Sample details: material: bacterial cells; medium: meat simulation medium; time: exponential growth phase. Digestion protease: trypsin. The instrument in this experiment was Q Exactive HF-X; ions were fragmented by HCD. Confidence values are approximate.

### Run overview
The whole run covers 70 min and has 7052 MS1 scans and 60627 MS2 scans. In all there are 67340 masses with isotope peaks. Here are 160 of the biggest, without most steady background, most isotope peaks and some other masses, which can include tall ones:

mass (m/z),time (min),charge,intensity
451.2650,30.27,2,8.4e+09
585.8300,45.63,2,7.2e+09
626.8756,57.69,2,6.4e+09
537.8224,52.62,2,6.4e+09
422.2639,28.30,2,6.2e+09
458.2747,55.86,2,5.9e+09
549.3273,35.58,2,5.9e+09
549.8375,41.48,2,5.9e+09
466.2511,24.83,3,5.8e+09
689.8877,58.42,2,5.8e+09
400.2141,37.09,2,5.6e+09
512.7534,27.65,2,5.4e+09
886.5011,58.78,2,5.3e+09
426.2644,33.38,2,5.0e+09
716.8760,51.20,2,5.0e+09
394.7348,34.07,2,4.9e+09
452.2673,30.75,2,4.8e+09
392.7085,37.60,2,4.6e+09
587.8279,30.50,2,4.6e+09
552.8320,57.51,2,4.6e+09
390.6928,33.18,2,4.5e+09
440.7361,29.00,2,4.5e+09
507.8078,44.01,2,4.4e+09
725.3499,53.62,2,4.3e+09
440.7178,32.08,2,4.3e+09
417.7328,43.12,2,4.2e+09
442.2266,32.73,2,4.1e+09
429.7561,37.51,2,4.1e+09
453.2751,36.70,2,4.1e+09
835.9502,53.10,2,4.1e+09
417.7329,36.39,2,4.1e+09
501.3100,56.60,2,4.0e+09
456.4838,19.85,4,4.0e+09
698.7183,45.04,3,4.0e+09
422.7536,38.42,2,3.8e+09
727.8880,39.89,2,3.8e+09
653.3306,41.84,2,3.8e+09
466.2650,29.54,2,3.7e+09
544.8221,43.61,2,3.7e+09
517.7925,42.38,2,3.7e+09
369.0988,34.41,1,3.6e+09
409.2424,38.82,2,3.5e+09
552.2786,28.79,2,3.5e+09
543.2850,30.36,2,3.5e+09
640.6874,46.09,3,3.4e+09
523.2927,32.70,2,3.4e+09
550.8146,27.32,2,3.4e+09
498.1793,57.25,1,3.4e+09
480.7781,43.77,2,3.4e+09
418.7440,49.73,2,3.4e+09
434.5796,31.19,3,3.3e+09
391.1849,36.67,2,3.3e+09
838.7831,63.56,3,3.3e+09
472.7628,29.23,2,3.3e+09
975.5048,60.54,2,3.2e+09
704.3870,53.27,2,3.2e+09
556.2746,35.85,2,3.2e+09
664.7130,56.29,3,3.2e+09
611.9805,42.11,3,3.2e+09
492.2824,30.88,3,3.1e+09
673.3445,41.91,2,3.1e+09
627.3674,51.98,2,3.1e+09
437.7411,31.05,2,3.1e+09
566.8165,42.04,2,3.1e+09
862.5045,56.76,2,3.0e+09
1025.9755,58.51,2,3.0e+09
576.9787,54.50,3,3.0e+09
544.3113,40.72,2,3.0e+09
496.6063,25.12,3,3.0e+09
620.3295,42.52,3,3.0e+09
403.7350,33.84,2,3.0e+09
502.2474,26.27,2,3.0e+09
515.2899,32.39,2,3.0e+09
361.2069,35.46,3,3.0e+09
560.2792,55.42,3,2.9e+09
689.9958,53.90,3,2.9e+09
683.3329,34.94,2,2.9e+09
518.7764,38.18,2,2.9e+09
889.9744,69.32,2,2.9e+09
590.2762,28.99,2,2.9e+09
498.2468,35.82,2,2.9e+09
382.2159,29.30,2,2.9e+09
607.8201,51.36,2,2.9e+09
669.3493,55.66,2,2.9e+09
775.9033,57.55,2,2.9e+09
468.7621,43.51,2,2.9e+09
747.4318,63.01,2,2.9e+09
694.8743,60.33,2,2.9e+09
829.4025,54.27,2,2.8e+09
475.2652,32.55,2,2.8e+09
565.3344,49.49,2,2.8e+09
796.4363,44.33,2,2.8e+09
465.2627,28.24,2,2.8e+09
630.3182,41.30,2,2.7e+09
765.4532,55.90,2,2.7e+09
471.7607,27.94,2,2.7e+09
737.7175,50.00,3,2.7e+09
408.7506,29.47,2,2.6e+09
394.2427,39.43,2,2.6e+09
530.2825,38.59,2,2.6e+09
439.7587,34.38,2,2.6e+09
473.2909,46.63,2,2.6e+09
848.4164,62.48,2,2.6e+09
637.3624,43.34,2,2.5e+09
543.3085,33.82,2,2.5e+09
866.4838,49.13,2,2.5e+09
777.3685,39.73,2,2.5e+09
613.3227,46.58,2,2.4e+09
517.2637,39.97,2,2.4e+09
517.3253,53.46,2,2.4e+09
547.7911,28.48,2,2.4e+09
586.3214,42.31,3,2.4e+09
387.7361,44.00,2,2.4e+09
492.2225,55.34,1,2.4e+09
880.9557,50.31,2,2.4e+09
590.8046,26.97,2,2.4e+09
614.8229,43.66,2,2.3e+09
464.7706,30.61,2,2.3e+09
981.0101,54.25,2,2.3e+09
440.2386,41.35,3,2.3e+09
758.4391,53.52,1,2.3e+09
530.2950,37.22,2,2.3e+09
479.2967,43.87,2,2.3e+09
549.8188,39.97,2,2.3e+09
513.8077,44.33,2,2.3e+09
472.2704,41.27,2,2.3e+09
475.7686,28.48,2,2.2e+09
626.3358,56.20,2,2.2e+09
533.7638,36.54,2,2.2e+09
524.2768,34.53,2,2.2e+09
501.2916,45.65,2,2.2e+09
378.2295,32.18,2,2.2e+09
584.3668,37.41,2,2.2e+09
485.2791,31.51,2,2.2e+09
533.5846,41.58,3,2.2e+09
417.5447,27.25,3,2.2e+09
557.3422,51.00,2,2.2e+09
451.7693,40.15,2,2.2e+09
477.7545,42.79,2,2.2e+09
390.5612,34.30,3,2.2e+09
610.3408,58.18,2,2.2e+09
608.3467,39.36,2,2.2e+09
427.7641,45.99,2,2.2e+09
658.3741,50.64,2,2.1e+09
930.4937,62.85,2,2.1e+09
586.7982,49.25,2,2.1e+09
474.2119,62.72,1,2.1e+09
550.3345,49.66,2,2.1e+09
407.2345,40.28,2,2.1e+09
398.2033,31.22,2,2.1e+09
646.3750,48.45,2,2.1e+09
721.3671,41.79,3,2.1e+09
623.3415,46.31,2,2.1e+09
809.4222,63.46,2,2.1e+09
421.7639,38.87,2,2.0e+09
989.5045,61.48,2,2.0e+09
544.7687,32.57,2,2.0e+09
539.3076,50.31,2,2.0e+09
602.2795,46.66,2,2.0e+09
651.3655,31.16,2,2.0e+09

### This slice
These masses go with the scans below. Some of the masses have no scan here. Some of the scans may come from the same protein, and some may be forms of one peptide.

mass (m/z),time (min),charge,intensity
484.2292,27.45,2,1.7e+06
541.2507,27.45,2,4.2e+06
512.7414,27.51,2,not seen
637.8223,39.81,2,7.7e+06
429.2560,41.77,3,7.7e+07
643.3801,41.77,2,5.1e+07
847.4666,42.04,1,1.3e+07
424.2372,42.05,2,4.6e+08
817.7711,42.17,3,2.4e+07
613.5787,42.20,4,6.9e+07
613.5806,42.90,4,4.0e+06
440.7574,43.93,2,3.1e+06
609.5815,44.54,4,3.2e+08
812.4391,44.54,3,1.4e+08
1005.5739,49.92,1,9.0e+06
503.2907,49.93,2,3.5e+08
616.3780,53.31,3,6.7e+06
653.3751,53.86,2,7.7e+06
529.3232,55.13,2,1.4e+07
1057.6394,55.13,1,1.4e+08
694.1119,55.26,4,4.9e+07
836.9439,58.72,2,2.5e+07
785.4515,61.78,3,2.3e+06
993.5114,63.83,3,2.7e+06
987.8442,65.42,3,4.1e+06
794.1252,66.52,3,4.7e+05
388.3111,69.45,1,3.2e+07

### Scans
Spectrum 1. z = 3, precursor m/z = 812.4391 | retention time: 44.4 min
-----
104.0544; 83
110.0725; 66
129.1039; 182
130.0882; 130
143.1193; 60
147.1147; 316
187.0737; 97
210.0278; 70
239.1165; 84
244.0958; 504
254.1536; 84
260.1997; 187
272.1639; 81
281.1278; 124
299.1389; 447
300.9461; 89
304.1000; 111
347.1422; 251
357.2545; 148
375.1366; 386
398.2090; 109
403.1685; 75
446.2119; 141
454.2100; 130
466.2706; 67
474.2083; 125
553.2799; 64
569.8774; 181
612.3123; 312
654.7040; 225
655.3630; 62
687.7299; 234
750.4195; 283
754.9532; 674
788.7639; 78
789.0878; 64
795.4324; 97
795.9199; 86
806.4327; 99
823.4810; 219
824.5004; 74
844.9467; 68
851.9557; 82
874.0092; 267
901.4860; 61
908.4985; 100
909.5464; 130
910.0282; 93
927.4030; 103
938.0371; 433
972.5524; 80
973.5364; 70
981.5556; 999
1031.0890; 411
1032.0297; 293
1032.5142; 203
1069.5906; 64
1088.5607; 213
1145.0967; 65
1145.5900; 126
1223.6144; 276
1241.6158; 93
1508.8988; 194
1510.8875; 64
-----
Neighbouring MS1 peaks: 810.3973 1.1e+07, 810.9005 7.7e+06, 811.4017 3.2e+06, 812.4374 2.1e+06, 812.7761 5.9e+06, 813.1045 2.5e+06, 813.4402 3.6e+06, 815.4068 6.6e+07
Putative IDs:
1. ADGMVSGATHPTGDTVRPALQIIK (confidence 90%)
From: Phosphate acetyltransferase (pta, A0AB35FYY9)
Marked peaks:
104.0544: M immonium
110.0725: H immonium
129.1039: y1-H2O
130.0882: y1-NH3
147.1147: y1
187.0737: b2
239.1165: int TH
244.0958: b3
260.1997: y2
304.1000: int DGM
347.1422: a4
375.1366: b4
403.1685: int DGMV
446.2119: a5
474.2083: b5
569.8774: y10++
750.4195: y22+++
754.9532: y14++
788.7639: y23+++
806.4327: parent-H2O+++
823.4810: y15++
874.0092: y16++
927.4030: b10
938.0371: y18++
972.5524: y19-H2O++
981.5556: y19++
1031.0890: y20++
1088.5607: b22++
1145.0967: b23++
1145.5900: b23++ iso1
1508.8988: y14

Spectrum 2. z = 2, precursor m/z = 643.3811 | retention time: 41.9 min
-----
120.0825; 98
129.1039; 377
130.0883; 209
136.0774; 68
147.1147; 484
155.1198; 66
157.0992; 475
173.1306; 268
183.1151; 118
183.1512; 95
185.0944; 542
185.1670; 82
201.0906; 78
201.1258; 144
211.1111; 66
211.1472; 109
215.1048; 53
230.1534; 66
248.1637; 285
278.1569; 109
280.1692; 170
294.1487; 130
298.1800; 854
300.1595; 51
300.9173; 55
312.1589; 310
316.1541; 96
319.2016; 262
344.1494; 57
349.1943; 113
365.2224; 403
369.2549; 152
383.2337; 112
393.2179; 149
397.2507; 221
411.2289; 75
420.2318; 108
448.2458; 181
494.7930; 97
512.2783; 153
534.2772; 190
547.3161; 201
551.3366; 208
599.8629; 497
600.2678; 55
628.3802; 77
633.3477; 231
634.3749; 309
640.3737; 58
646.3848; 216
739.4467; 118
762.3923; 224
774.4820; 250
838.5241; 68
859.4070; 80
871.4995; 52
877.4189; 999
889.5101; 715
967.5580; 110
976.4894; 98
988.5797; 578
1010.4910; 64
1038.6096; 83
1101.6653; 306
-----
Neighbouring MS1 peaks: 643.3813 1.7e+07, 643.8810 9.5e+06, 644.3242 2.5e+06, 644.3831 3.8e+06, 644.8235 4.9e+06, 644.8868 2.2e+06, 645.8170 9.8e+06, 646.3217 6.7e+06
Putative IDs:
1. SPLVDKVVEATK (confidence 99%)
From: Phosphate acetyltransferase (pta, A0AB35FYY9)
Marked peaks:
129.1039: y1-H2O
130.0883: y1-NH3
147.1147: y1
157.0992: a2
183.1512: int PL-CO
185.0944: b2
201.0906: int EA
211.1472: int PL
215.1048: int VD
230.1534: y2-H2O
248.1637: y2
280.1692: b3-H2O
298.1800: b3
300.1595: int VEA
319.2016: y3
369.2549: a4
397.2507: b4
448.2458: y4
494.7930: y9++
512.2783: b5
547.3161: y5
551.3366: y10++
599.8629: y11++
628.3802: y6-H2O
634.3749: parent-H2O++
640.3737: b6
646.3848: y6
739.4467: b7
774.4820: y7
871.4995: y8-H2O
889.5101: y8
967.5580: b9
988.5797: y9
1101.6653: y10

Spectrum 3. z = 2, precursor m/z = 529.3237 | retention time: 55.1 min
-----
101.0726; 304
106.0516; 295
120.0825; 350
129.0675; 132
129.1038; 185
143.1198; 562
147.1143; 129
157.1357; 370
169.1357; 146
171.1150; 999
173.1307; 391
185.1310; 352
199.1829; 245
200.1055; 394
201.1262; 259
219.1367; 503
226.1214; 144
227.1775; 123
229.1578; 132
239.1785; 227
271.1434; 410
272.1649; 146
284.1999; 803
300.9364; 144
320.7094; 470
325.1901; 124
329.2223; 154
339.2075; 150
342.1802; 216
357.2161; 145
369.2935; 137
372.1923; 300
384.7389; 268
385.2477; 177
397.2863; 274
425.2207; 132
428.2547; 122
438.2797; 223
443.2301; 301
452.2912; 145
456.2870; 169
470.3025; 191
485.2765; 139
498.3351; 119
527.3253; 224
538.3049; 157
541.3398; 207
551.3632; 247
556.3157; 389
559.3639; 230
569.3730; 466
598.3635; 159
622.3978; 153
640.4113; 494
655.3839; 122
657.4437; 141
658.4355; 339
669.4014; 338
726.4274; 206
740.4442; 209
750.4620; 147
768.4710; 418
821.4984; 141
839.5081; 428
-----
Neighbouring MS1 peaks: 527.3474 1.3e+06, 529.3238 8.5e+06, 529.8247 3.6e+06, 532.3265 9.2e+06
Putative IDs:
1. VAIITAAQALS (confidence 99%)
From: Phosphate acetyltransferase (pta, A0AB35FYY9)
Marked peaks:
101.0726: Q immonium
106.0516: y1
143.1198: a2
171.1150: b2
201.1262: y2-H2O
219.1367: y2
271.1434: int AAQ
272.1649: y3-H2O
284.1999: b3
342.1802: int AAQA
357.2161: int ITAA
369.2935: a4
372.1923: int TAAQ
397.2863: b4
498.3351: b5
551.3632: b6-H2O
569.3730: b6
622.3978: b7-H2O
640.4113: b7
750.4620: b8-H2O
768.4710: b8
821.4984: b9-H2O
839.5081: b9

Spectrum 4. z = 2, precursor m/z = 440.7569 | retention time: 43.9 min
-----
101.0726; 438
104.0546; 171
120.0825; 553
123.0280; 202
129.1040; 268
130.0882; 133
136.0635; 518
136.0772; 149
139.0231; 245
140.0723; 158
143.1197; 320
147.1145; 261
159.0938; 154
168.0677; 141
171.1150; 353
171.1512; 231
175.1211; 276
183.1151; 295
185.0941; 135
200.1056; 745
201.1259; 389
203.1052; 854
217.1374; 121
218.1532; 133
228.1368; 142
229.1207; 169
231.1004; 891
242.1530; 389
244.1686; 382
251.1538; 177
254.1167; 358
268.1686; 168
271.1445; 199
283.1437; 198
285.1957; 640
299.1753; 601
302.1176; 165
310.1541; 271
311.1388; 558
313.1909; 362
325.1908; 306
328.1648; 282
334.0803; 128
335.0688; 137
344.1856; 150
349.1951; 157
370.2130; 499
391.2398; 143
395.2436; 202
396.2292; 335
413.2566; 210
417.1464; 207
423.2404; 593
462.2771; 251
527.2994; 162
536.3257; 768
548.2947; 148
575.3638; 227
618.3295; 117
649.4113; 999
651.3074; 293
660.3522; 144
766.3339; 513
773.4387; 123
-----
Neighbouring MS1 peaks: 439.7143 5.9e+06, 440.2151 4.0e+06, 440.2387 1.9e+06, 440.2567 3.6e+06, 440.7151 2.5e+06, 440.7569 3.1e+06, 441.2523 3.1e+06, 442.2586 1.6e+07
Putative IDs:
1. TEILFTR via the M+1 peak (confidence 90%)
From: Cysteine desulfurase (KII88_08160, A0AB35G0Z5)
Marked peaks:
120.0825: F immonium
175.1211: y1
203.1052: a2
231.1004: b2
344.1856: b3
423.2404: y3
536.3257: y4
649.4113: y5

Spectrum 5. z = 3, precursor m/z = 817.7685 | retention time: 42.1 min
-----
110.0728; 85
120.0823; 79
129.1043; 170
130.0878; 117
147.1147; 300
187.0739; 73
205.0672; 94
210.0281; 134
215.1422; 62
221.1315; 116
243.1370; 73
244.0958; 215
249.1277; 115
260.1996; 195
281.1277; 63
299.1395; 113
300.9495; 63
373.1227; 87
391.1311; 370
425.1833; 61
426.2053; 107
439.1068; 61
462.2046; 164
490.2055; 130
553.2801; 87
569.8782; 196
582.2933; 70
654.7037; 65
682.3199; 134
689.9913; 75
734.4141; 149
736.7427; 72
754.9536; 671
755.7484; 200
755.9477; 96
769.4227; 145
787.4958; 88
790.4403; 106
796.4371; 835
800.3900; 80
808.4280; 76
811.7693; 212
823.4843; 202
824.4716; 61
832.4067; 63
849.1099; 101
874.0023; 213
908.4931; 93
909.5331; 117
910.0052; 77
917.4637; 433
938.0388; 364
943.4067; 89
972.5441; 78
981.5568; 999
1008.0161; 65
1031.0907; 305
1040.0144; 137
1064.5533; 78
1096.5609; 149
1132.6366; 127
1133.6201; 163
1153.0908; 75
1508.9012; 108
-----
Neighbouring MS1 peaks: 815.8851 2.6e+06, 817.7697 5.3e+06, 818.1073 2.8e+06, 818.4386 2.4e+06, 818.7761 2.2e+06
Compared with scan 1, the neutral mass is about 15.99 Da heavier. The peaks in common include scan 1's y10++, y14, y14++, y15++, y16++, y18++, y19++ and y20++. Moved by the same mass, divided by the ion's charge: that scan's b4 to 391.1311, b5 to 490.2055, b10 to 943.4067, b22++ to 1096.5609, b23++ to 1153.0908.
Putative IDs:
1. ADGM[Oxidation]VSGATHPTGDTVRPALQIIK (confidence 99%)
From: Phosphate acetyltransferase (pta, A0AB35FYY9)
Marked peaks:
110.0728: H immonium
129.1043: y1-H2O
130.0878: y1-NH3
147.1147: y1
187.0739: b2
205.0672: int GM[Oxidation]
244.0958: b3
260.1996: y2
373.1227: b4-H2O
391.1311: b4
426.2053: b5-CH4SO
462.2046: a5
490.2055: b5
569.8782: y10++
736.7427: y21+++
754.9536: y14++
755.7484: y22+++
796.4371: parent-CH4SO+++
811.7693: parent-H2O+++
823.4843: y15++
874.0023: y16++
909.5331: y17++
938.0388: y18++
943.4067: b10
972.5441: y19-H2O++
981.5568: y19++
1031.0907: y20++
1040.0144: b21++
1096.5609: b22++
1153.0908: b23++
1508.9012: y14

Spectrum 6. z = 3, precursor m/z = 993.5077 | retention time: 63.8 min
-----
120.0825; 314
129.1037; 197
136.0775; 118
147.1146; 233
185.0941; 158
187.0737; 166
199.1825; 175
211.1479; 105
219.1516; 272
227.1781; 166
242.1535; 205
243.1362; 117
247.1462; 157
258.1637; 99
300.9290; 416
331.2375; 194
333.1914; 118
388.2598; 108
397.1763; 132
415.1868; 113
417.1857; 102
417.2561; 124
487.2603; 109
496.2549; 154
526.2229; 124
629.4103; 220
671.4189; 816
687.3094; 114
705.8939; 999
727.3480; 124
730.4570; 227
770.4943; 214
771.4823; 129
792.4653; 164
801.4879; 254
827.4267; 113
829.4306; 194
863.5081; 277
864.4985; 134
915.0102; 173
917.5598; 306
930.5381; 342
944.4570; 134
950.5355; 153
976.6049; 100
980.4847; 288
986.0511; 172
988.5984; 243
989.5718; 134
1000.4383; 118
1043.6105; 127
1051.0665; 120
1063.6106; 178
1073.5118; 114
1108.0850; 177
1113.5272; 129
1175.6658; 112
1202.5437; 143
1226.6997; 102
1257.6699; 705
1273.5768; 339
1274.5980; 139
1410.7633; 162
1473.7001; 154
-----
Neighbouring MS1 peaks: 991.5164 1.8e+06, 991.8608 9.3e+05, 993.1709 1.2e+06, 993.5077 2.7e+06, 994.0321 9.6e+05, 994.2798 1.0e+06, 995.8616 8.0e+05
Putative IDs:
1. EM[Oxidation]APELANQIDGELQFDAAFVPSVGIAK via the M+2 peak (confidence 80%)
From: Phosphate acetyltransferase (pta, A0AB35FYY9), if the peptide is right
Marked peaks:
120.0825: F immonium
129.1037: y1-H2O
147.1146: y1
242.1535: int GIA
331.2375: y3
388.2598: y4
415.1868: int IDGE
671.4189: y7
687.3094: b6
770.4943: y8
917.5598: y9
988.5984: y10
1000.4383: b9
1113.5272: b10
1257.6699: y24-H2O++

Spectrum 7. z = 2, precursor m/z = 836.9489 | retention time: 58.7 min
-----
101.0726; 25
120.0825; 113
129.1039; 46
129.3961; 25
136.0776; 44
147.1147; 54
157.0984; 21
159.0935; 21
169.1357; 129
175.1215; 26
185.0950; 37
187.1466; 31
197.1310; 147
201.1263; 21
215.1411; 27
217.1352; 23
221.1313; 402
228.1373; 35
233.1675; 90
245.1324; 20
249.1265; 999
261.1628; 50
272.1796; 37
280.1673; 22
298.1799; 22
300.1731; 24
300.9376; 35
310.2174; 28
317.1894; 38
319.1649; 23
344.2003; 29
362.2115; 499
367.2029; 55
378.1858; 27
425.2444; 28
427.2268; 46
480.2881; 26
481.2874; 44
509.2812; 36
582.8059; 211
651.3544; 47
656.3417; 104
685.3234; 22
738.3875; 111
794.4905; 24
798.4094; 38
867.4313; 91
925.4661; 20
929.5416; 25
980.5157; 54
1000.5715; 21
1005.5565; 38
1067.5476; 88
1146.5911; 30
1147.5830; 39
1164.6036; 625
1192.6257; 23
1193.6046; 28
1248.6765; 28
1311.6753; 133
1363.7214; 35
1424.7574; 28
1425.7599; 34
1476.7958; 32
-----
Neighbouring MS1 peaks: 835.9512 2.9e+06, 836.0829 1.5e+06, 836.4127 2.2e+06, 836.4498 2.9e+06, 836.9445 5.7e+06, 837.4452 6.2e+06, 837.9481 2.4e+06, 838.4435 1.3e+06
Putative IDs:
1. TFIFPSLESGNIGYK (confidence 99%)
From: Phosphate acetyltransferase (pta, A0AB35FYY9)
Marked peaks:
120.0825: F immonium
129.1039: y1-H2O
136.0776: Y immonium
147.1147: y1
157.0984: int PS-CO
185.0950: int PS
201.1263: int SL
217.1352: int FP-CO
221.1313: a2
228.1373: int NI
233.1675: int FI-CO
245.1324: int FP
249.1265: b2
261.1628: int FI
280.1673: int PSL-H2O
298.1799: int PSL
344.2003: b3-H2O
362.2115: b3
367.2029: y3
427.2268: int PSLE
480.2881: y4
481.2874: a4
509.2812: b4
582.8059: y11++
651.3544: y6
656.3417: y12++
738.3875: y7
867.4313: y8
980.5157: y9
1067.5476: y10
1146.5911: y11-H2O
1147.5830: y11-NH3
1164.6036: y11
1193.6046: b11
1311.6753: y12
1424.7574: y13
1425.7599: y13 iso1

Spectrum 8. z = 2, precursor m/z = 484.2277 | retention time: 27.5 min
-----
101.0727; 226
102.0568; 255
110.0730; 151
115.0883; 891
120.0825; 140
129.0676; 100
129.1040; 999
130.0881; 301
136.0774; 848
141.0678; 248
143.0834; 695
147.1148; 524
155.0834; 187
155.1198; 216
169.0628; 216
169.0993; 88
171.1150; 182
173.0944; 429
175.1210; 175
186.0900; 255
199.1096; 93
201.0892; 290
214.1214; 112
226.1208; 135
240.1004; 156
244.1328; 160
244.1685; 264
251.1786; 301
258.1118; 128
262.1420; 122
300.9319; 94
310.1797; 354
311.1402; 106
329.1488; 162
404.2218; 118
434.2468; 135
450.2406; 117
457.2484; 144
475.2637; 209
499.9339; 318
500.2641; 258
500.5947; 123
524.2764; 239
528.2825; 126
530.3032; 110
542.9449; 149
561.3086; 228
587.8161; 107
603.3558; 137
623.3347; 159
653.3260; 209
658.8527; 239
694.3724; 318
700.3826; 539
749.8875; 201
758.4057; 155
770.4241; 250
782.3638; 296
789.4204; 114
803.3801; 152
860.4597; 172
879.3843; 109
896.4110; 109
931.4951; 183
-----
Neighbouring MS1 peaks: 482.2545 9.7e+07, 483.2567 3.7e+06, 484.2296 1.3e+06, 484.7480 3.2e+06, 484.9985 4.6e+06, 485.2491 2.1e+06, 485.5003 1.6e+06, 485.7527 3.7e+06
Putative IDs:
1. ANEEDVYK (confidence 99%)
From: Phosphate acetyltransferase (pta, A0AB35FYY9)
Marked peaks:
102.0568: E immonium
129.1040: y1-H2O
130.0881: y1-NH3
136.0774: Y immonium
147.1148: y1
169.0628: b2-NH3
186.0900: b2
310.1797: y2
524.2764: y4
653.3260: y5
782.3638: y6
879.3843: y7-NH3
896.4110: y7

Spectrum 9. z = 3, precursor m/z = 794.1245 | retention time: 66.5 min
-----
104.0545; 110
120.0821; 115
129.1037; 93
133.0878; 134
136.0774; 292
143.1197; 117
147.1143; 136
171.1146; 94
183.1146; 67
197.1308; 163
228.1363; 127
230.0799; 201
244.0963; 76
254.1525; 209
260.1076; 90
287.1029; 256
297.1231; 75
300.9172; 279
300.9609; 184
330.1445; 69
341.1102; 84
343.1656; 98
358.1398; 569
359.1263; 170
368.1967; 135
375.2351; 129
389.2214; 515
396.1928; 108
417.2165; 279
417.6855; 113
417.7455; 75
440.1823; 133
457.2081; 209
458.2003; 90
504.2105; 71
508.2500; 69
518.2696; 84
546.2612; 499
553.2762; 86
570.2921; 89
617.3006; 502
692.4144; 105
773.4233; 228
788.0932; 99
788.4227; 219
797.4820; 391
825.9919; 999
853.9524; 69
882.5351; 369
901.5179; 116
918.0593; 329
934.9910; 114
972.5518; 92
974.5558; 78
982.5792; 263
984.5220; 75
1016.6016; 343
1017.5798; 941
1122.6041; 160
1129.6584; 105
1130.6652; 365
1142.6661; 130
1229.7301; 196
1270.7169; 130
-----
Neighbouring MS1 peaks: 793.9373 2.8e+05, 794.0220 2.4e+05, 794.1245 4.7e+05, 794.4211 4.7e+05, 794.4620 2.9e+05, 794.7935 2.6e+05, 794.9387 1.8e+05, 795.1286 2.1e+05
Putative IDs:
1. [Delta:H(2)C(2)]-LGGYEAIGPILQGLAKPVSDLSR (confidence 85%)
From: Phosphate acetyltransferase (pta, A0AB35FYY9)
Marked peaks:
136.0774: Y immonium
143.1197: int IG-CO
171.1146: int IG
197.1308: b2
254.1525: b3
375.2351: y3
389.2214: a4
417.2165: b4
518.2696: a5
546.2612: b5
617.3006: b6
692.4144: y13++
773.4233: y7
797.4820: y15++
825.9919: y16++
882.5351: y17++
901.5179: y8
918.0593: y18++
972.5518: y9
982.5792: y19++
1142.6661: y11
1270.7169: y12

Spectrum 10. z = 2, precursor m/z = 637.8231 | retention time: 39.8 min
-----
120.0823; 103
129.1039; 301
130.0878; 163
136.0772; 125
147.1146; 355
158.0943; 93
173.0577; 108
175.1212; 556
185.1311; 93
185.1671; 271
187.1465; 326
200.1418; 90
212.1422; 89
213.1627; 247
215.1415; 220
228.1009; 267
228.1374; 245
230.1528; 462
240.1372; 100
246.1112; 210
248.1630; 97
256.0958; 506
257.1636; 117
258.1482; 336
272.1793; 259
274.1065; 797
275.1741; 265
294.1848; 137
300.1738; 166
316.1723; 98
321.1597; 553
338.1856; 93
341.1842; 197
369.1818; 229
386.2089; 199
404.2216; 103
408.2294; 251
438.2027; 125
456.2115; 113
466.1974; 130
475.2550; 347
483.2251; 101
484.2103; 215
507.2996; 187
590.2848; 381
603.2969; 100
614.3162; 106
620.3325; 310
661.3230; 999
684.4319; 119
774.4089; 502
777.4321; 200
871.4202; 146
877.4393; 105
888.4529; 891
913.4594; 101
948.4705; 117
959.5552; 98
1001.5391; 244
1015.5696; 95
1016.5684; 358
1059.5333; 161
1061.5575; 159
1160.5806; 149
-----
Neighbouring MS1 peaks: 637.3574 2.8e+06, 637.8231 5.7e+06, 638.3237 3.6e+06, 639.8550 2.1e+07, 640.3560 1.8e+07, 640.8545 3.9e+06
Putative IDs:
1. DGTLNLADAEQK (confidence 99%)
From: Cysteine desulfurase (KII88_08160, A0AB35G0Z5)
Marked peaks:
129.1039: y1-H2O
130.0878: y1-NH3
147.1146: y1
173.0577: b2
185.1311: int LA
187.1465: int TL-CO
200.1418: int LN-CO
215.1415: int TL
228.1374: int LN
246.1112: a3
256.0958: b3-H2O
257.1636: y2-H2O
258.1482: y2-NH3
274.1065: b3
275.1741: y2
369.1818: b4-H2O
386.2089: y3-H2O
404.2216: y3
475.2550: y4
483.2251: b5-H2O
484.2103: b5-NH3
590.2848: y5
614.3162: b6
661.3230: y6
774.4089: y7
871.4202: b9
888.4529: y8
1001.5391: y9

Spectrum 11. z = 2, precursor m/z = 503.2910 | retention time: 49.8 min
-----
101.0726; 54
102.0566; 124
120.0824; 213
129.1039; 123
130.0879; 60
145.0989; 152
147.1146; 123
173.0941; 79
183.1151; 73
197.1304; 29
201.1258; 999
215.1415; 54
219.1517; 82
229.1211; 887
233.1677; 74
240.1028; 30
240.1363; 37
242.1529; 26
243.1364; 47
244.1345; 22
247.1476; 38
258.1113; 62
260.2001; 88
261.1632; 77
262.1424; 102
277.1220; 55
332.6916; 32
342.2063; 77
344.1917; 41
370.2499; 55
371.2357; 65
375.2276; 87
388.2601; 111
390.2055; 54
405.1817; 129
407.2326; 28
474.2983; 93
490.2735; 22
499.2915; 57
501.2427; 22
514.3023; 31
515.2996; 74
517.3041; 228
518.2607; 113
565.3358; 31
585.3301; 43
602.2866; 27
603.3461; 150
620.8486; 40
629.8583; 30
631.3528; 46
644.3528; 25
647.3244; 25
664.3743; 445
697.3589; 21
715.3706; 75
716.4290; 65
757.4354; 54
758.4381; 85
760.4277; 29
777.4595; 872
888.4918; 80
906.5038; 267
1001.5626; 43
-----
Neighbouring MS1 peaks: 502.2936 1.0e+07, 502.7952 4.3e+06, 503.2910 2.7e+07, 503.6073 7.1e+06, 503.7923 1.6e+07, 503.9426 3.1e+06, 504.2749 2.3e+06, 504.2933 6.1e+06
Putative IDs:
1. VELFEQLK (confidence 99%)
From: Phosphate acetyltransferase (pta, A0AB35FYY9)
Marked peaks:
101.0726: Q immonium
102.0566: E immonium
120.0824: F immonium
129.1039: y1-H2O
130.0879: y1-NH3
147.1146: y1
201.1258: a2
215.1415: int EL-CO
229.1211: b2
233.1677: int LF-CO
240.1028: int EQ-H2O
242.1529: int QL
243.1364: int EL
258.1113: int EQ
260.2001: y2
261.1632: int LF
277.1220: int FE
332.6916: y5++
342.2063: b3
370.2499: y3-H2O
371.2357: y3-NH3
388.2601: y3
390.2055: int ELF
405.1817: int FEQ
499.2915: y4-H2O
517.3041: y4
664.3743: y5
760.4277: y6-NH3
777.4595: y6
888.4918: y7-H2O
906.5038: y7

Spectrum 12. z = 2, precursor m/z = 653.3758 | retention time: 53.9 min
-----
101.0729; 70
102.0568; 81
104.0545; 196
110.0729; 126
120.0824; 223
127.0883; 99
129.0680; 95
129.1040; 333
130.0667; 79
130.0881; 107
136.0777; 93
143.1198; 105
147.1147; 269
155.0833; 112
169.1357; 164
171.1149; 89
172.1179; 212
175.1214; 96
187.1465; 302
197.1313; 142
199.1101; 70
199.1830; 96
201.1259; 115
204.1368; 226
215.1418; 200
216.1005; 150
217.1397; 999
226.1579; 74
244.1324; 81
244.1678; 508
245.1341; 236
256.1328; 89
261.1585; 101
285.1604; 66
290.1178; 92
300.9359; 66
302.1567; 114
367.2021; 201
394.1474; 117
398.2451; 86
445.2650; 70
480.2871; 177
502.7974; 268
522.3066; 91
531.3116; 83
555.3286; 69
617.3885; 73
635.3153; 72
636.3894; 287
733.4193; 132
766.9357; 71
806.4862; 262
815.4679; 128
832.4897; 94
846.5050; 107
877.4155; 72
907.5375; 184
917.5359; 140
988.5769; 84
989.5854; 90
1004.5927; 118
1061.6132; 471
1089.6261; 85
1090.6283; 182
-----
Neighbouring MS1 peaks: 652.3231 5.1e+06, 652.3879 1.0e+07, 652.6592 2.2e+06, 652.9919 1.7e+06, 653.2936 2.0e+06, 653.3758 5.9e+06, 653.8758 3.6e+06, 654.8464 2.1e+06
Putative IDs:
1. MLGPTGIGVLYGK (confidence 99%)
From: Cysteine desulfurase (KII88_08160, A0AB35G0Z5)
Marked peaks:
104.0545: M immonium
127.0883: int GP-CO
129.1040: y1-H2O
130.0881: y1-NH3
136.0777: Y immonium
143.1198: int LG-CO
147.1147: y1
155.0833: int GP
171.1149: int LG
199.1101: int PT
204.1368: y2
217.1397: a2
245.1341: b2
256.1328: int GPT
302.1567: b3
367.2021: y3
445.2650: y9-H2O++
480.2871: y4
502.7974: y10++
522.3066: y11-H2O++
531.3116: y11++
806.4862: y8
907.5375: y9
1004.5927: y10
1061.6132: y11

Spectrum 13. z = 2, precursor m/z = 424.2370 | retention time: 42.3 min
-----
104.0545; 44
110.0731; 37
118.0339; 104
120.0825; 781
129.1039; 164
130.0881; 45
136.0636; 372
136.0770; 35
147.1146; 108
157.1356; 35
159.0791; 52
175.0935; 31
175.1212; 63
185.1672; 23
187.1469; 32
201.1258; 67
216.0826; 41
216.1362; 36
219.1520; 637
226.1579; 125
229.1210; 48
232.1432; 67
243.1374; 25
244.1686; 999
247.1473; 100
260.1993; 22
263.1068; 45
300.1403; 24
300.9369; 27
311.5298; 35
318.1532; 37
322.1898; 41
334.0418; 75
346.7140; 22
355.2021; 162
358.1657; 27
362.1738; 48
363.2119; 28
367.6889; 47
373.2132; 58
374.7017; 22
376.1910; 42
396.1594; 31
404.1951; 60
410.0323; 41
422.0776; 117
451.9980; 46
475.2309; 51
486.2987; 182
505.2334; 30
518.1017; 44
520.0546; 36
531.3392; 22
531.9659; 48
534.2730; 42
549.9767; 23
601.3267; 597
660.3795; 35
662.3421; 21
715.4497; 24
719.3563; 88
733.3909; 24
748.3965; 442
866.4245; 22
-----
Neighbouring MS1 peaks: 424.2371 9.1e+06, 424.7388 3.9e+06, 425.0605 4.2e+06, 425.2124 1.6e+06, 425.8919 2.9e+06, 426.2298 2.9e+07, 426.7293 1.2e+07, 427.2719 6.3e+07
Putative IDs:
1. VFDIEPK (confidence 99%)
From: Phosphate acetyltransferase (pta, A0AB35FYY9)
Marked peaks:
120.0825: F immonium
129.1039: y1-H2O
130.0881: y1-NH3
147.1146: y1
201.1258: int DI-CO
219.1520: a2
226.1579: y2-H2O
229.1210: int DI
243.1374: int IE
244.1686: y2
247.1473: b2
263.1068: int FD
355.2021: y3-H2O
358.1657: int DIE
362.1738: b3
373.2132: y3
374.7017: y6++
376.1910: int FDI
486.2987: y4
505.2334: int FDIE
601.3267: y5
748.3965: y6

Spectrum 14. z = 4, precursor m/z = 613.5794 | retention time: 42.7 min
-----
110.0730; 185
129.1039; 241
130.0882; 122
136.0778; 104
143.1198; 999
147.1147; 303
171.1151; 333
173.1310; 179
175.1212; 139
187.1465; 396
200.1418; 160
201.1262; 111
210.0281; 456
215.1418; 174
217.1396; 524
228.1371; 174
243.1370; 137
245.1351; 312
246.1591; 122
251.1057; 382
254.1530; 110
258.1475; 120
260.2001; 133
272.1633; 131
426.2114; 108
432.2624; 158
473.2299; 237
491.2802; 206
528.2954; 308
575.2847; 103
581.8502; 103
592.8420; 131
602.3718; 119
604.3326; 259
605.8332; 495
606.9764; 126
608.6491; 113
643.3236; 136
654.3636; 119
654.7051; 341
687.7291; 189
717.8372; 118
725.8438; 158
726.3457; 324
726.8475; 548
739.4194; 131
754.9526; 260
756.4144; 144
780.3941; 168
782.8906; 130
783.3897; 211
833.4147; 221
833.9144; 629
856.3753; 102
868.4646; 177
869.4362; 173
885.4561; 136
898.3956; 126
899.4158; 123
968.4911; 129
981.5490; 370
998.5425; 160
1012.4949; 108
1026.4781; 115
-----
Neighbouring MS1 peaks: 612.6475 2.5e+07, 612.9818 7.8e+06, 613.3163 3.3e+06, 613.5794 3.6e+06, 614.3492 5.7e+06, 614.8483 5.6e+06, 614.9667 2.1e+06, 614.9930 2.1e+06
The same neutral mass as scan 5, at another charge. Recurring here: scan 5's y1, y2, y14++ and y19++.
Putative IDs:
1. ADGM[Oxidation]VSGATHPTGDTVRPALQIIK (confidence 90%)
From: Phosphate acetyltransferase (pta, A0AB35FYY9)
Marked peaks:
110.0730: H immonium
129.1039: y1-H2O
130.0882: y1-NH3
147.1147: y1
187.1465: y3++
260.2001: y2
654.7051: y19+++
687.7291: y20+++
754.9526: y14++
981.5490: y19++

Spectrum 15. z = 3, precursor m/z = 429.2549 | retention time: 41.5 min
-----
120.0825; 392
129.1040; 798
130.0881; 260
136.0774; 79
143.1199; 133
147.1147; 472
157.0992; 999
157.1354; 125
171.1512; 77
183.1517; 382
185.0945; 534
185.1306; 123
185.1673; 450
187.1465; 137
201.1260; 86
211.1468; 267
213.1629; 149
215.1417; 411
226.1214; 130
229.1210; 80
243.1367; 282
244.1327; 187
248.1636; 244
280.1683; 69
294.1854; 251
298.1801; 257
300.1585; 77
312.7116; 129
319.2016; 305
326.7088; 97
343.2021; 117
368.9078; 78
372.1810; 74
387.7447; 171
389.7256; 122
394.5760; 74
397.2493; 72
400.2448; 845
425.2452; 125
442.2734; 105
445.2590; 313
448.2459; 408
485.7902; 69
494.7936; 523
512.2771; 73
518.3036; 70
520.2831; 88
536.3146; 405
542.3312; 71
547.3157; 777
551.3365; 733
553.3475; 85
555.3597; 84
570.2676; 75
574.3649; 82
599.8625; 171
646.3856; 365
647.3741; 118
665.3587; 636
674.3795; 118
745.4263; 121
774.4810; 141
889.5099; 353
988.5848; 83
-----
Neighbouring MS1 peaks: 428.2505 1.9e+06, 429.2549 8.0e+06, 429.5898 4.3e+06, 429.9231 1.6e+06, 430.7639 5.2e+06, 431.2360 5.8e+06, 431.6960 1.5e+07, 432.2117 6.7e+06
The same neutral mass as scan 2, at another charge and at about the same time. The peaks in common include that scan's y5, y6, y7, y8, y9, y9++, y10++ and y11++.
Putative IDs:
1. SPLVDKVVEATK (confidence 99%)
From: Phosphate acetyltransferase (pta, A0AB35FYY9)
Marked peaks:
129.1040: y1-H2O
130.0881: y1-NH3
147.1147: y1
157.0992: a2
183.1517: int PL-CO
185.0945: b2
185.1673: int LV-CO
201.1260: int VE-CO
211.1468: int PL
213.1629: int LV
229.1210: int VE
244.1327: int DK
248.1636: y2
280.1683: b3-H2O
298.1801: b3
300.1585: int VEA
319.2016: y3
343.2021: int VDK
387.7447: y7++
397.2493: b4
400.2448: y11+++
425.2452: int PLVD
442.2734: int VDKV
445.2590: y8++
448.2459: y4
485.7902: y9-H2O++
494.7936: y9++
512.2771: b5
542.3312: y10-H2O++
547.3157: y5
551.3365: y10++
599.8625: y11++
646.3856: y6
774.4810: y7
889.5099: y8
988.5848: y9

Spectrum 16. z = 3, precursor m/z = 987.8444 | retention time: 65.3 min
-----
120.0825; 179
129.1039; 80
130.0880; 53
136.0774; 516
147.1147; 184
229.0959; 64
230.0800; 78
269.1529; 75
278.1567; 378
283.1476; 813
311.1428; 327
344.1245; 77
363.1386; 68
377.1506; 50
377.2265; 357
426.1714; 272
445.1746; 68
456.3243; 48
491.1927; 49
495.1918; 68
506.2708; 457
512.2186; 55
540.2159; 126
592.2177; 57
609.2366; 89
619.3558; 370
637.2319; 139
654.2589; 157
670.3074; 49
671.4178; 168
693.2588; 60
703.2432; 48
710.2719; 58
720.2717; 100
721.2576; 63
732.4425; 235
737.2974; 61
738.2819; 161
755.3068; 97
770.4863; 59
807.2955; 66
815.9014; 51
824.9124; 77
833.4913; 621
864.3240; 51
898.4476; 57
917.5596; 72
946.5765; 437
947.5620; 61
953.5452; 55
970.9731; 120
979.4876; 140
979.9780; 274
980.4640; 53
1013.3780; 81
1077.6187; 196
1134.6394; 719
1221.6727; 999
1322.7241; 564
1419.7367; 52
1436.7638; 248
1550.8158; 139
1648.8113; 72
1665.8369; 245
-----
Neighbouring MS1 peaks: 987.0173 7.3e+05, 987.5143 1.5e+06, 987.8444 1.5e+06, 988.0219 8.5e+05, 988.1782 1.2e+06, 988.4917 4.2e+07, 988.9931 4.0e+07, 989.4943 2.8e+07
Putative IDs:
1. EMAPELANQIDGELQFDAAFVPSVGIAK via the M+1 peak (confidence 55%)
From: Phosphate acetyltransferase (pta, A0AB35FYY9), if the peptide is right
Marked peaks:
120.0825: F immonium
129.1039: y1-H2O
130.0880: y1-NH3
147.1147: y1
377.2265: y8-NH3++
540.2159: b5-H2O
671.4178: y7
770.4863: y8
917.5596: y9

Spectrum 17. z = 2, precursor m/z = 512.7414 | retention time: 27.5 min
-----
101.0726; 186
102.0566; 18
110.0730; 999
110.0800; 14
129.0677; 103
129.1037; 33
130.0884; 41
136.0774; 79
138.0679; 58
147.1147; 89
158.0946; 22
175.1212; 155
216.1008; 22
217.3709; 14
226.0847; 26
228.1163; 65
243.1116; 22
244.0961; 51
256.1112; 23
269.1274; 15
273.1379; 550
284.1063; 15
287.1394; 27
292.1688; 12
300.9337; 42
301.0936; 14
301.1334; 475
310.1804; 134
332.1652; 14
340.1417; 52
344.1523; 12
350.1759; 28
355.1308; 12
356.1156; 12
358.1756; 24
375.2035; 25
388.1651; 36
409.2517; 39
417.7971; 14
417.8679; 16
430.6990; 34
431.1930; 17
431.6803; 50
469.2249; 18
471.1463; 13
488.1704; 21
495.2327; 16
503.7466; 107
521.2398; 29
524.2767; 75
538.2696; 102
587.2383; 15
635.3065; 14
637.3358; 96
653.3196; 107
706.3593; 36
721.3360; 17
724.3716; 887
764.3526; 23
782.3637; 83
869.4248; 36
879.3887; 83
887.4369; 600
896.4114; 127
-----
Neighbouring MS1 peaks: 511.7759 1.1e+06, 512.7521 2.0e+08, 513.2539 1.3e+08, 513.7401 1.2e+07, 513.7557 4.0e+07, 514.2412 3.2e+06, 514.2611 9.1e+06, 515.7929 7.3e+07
Relative to scan 8, this peptide measures about 57.03 Da heavier. The peaks in common include that scan's y1, y2, y4, y5, y6 and y7. Moved by the same mass: that scan's b2 to 243.1116 (b3 here).
Putative IDs:
1. GANEEDVYK (confidence 99%)
From: Phosphate acetyltransferase (pta, A0AB35FYY9)
Marked peaks:
101.0726: a2
102.0566: E immonium
129.0677: b2
129.1037: y1-H2O
130.0884: y1-NH3
136.0774: Y immonium
147.1147: y1
226.0847: b3-NH3
243.1116: b3
292.1688: y2-H2O
310.1804: y2
344.1523: int EDV
355.1308: b4-NH3
409.2517: y3
488.1704: int NEED
524.2767: y4
635.3065: y5-H2O
653.3196: y5
764.3526: y6-H2O
782.3637: y6
879.3887: y7-NH3
896.4114: y7
Probable co-eluting peptide: HYSVYAER (2+, m/z 512.75): y1 175.1212, b2 301.1334, y3 375.2035, b3 388.1651, y4 538.2696, y5 637.3358, b6 721.3360, y6 724.3716, y7 887.4369

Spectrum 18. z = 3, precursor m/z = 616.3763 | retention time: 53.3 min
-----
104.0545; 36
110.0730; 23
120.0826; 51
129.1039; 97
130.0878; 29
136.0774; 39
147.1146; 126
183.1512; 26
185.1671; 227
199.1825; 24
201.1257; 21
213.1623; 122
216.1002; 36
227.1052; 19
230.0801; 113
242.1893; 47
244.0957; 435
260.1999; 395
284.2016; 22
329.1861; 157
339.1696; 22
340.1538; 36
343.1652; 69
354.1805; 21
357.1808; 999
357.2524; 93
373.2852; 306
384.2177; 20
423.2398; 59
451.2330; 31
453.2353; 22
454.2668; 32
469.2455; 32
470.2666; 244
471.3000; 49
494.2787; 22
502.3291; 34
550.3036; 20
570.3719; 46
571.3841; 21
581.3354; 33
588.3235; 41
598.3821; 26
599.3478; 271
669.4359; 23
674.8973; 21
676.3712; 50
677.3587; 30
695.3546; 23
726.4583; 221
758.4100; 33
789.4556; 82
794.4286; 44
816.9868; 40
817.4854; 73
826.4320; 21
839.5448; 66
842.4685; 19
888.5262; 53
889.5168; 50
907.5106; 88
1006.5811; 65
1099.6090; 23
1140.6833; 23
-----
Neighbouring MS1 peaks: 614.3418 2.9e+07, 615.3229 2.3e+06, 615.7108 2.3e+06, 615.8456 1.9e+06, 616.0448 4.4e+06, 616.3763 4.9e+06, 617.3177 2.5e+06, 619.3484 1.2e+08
Putative IDs:
1. IVALTHASNVLGVVNPIK via the M+2 peak (confidence 95%)
From: Cysteine desulfurase (KII88_08160, A0AB35G0Z5)
Marked peaks:
110.0730: H immonium
129.1039: y1-H2O
130.0878: y1-NH3
147.1146: y1
185.1671: a2
213.1623: b2
242.1893: y2-H2O
260.1999: y2
284.2016: b3
357.2524: y3
423.2398: int ALTH
454.2668: y4-NH3
471.3000: y4
570.3719: y5
669.4359: y6
726.4583: y7
816.9868: y16++
817.4854: y16++ iso1
839.5448: y8
907.5106: b9
1006.5811: b10

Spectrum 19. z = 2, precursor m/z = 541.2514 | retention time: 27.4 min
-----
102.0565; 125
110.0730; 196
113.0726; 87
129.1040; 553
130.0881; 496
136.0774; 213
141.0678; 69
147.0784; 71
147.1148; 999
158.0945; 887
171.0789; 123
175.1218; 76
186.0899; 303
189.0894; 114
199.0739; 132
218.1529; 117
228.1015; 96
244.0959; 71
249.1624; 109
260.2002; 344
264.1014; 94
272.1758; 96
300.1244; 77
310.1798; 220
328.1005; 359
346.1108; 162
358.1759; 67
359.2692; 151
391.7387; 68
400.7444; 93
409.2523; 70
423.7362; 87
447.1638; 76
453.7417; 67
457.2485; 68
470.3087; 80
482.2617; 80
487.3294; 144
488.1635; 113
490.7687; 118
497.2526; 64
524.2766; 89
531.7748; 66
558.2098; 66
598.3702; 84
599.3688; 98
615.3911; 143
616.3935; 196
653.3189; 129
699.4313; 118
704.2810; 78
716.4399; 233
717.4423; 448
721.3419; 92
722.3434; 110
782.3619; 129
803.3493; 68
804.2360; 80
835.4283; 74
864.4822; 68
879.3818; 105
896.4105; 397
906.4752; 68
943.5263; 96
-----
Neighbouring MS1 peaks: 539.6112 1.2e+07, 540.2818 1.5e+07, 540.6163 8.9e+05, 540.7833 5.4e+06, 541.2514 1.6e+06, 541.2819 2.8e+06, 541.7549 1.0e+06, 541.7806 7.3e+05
Against scan 17, this peptide measures about 57.02 Da heavier. Shared peaks include that scan's y1, y2, y3, y4, y5, y6 and y7. Moved by the same mass: scan 17's b2 to 186.0899.
Putative IDs:
1. [Carbamidomethyl]-GANEEDVYK (confidence 70%)
From: Phosphate acetyltransferase (pta, A0AB35FYY9), if the peptide is right
Marked peaks:
102.0565: E immonium
129.1040: y1-H2O
130.0881: y1-NH3
136.0774: Y immonium
147.1148: y1
158.0945: a2
186.0899: b2
310.1798: y2
409.2523: y3
524.2766: y4
558.2098: b5
653.3189: y5
782.3619: y6
879.3818: y7-NH3
896.4105: y7

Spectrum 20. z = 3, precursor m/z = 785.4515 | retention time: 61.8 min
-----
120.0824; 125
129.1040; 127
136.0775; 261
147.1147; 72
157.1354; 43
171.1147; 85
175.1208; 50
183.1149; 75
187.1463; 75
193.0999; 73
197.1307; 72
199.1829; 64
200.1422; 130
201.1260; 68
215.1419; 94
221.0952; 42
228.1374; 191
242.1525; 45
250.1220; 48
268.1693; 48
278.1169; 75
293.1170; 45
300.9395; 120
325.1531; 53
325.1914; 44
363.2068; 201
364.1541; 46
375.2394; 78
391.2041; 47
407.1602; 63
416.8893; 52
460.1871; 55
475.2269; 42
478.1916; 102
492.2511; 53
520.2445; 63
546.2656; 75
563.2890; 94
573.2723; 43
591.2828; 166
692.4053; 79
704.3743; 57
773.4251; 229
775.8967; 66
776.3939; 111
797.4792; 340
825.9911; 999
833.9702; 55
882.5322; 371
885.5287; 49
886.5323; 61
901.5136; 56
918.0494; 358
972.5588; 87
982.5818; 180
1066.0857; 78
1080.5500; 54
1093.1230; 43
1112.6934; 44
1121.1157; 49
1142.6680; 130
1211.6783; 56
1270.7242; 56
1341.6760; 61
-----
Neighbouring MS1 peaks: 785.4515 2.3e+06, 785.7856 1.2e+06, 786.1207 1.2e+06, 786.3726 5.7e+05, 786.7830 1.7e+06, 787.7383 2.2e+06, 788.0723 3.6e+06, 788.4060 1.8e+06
Relative to scan 9, this peptide measures about 26.02 Da lighter. Shared peaks include scan 9's y11, y12, y13++, y15++, y16++, y17++, y18++ and y19++. Moved by the same mass: that scan's b2 to 171.1147, b3 to 228.1374, b4 to 391.2041, b5 to 520.2445, b6 to 591.2828.
Putative IDs:
1. LGGYEAIGPILQGLAKPVSDLSR (confidence 99%)
From: Phosphate acetyltransferase (pta, A0AB35FYY9)
Marked peaks:
136.0775: Y immonium
171.1147: b2
175.1208: y1
183.1149: int LS-H2O
193.0999: int GY-CO
197.1307: int PV
200.1422: a3
201.1260: int LS
221.0952: int GY
228.1374: b3
242.1525: int LQ
268.1693: int IGP
278.1169: int GGY
293.1170: int YE
363.2068: a4
364.1541: int YEA
375.2394: y3
391.2041: b4
407.1602: int GGYE
492.2511: a5
520.2445: b5
563.2890: a6
573.2723: b6-H2O
591.2828: b6
692.4053: y13++
704.3743: b7
773.4251: y7
797.4792: y15++
825.9911: y16++
882.5322: y17++
901.5136: y8
918.0494: y18++
972.5588: y9
982.5818: y19++
1121.1157: y22++
1142.6680: y11
1270.7242: y12

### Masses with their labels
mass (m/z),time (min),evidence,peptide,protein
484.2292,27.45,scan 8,ANEEDVYK,pta
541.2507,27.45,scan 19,[Carbamidomethyl]-GANEEDVYK (uncertain),"pta, if the peptide is right"
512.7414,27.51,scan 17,GANEEDVYK,pta
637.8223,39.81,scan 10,DGTLNLADAEQK,Cysteine desulfurase (A0AB35G0Z5)
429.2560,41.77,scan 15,SPLVDKVVEATK,pta
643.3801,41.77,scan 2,SPLVDKVVEATK,pta
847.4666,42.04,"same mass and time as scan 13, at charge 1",VFDIEPK,pta
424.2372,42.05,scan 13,VFDIEPK,pta
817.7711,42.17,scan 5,ADGM[Oxidation]VSGATHPTGDTVRPALQIIK,pta
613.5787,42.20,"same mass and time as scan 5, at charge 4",ADGM[Oxidation]VSGATHPTGDTVRPALQIIK,pta
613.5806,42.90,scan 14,ADGM[Oxidation]VSGATHPTGDTVRPALQIIK,pta
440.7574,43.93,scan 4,TEILFTR via the M+1 peak,Cysteine desulfurase (A0AB35G0Z5)
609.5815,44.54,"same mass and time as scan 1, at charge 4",ADGMVSGATHPTGDTVRPALQIIK,pta
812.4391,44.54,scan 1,ADGMVSGATHPTGDTVRPALQIIK,pta
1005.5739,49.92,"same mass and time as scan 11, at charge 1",VELFEQLK,pta
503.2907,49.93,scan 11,VELFEQLK,pta
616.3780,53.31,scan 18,IVALTHASNVLGVVNPIK via the M+2 peak,Cysteine desulfurase (A0AB35G0Z5)
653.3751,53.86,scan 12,MLGPTGIGVLYGK,Cysteine desulfurase (A0AB35G0Z5)
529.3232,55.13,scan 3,VAIITAAQALS,pta
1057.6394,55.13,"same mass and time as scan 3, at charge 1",VAIITAAQALS,pta
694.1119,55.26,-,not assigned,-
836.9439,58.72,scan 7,TFIFPSLESGNIGYK,pta
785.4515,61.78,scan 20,LGGYEAIGPILQGLAKPVSDLSR,pta
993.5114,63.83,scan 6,EM[Oxidation]APELANQIDGELQFDAAFVPSVGIAK via the M+2 peak (uncertain),"pta, if the peptide is right"
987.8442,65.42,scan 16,EMAPELANQIDGELQFDAAFVPSVGIAK via the M+1 peak (uncertain),"pta, if the peptide is right"
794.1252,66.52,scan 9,[Delta:H(2)C(2)]-LGGYEAIGPILQGLAKPVSDLSR,pta
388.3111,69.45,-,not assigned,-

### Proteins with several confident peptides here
- Scans 1, 2, 3, 5, 7, 8, 9, 11, 13, 14, 15, 17 and 20: 9 peptides of Phosphate acetyltransferase (pta, A0AB35FYY9). These scans cover residues 2-9, 120-143, 193-199, 213-224, 267-281 and 286-328 of its 328 residues. Scans 6, 16 and 19 may belong here too.
- Scans 4, 10, 12 and 18: 4 peptides of Cysteine desulfurase (KII88_08160, A0AB35G0Z5). These scans cover residues 82-88, 145-156, 163-180 and 223-235 of its 411 residues.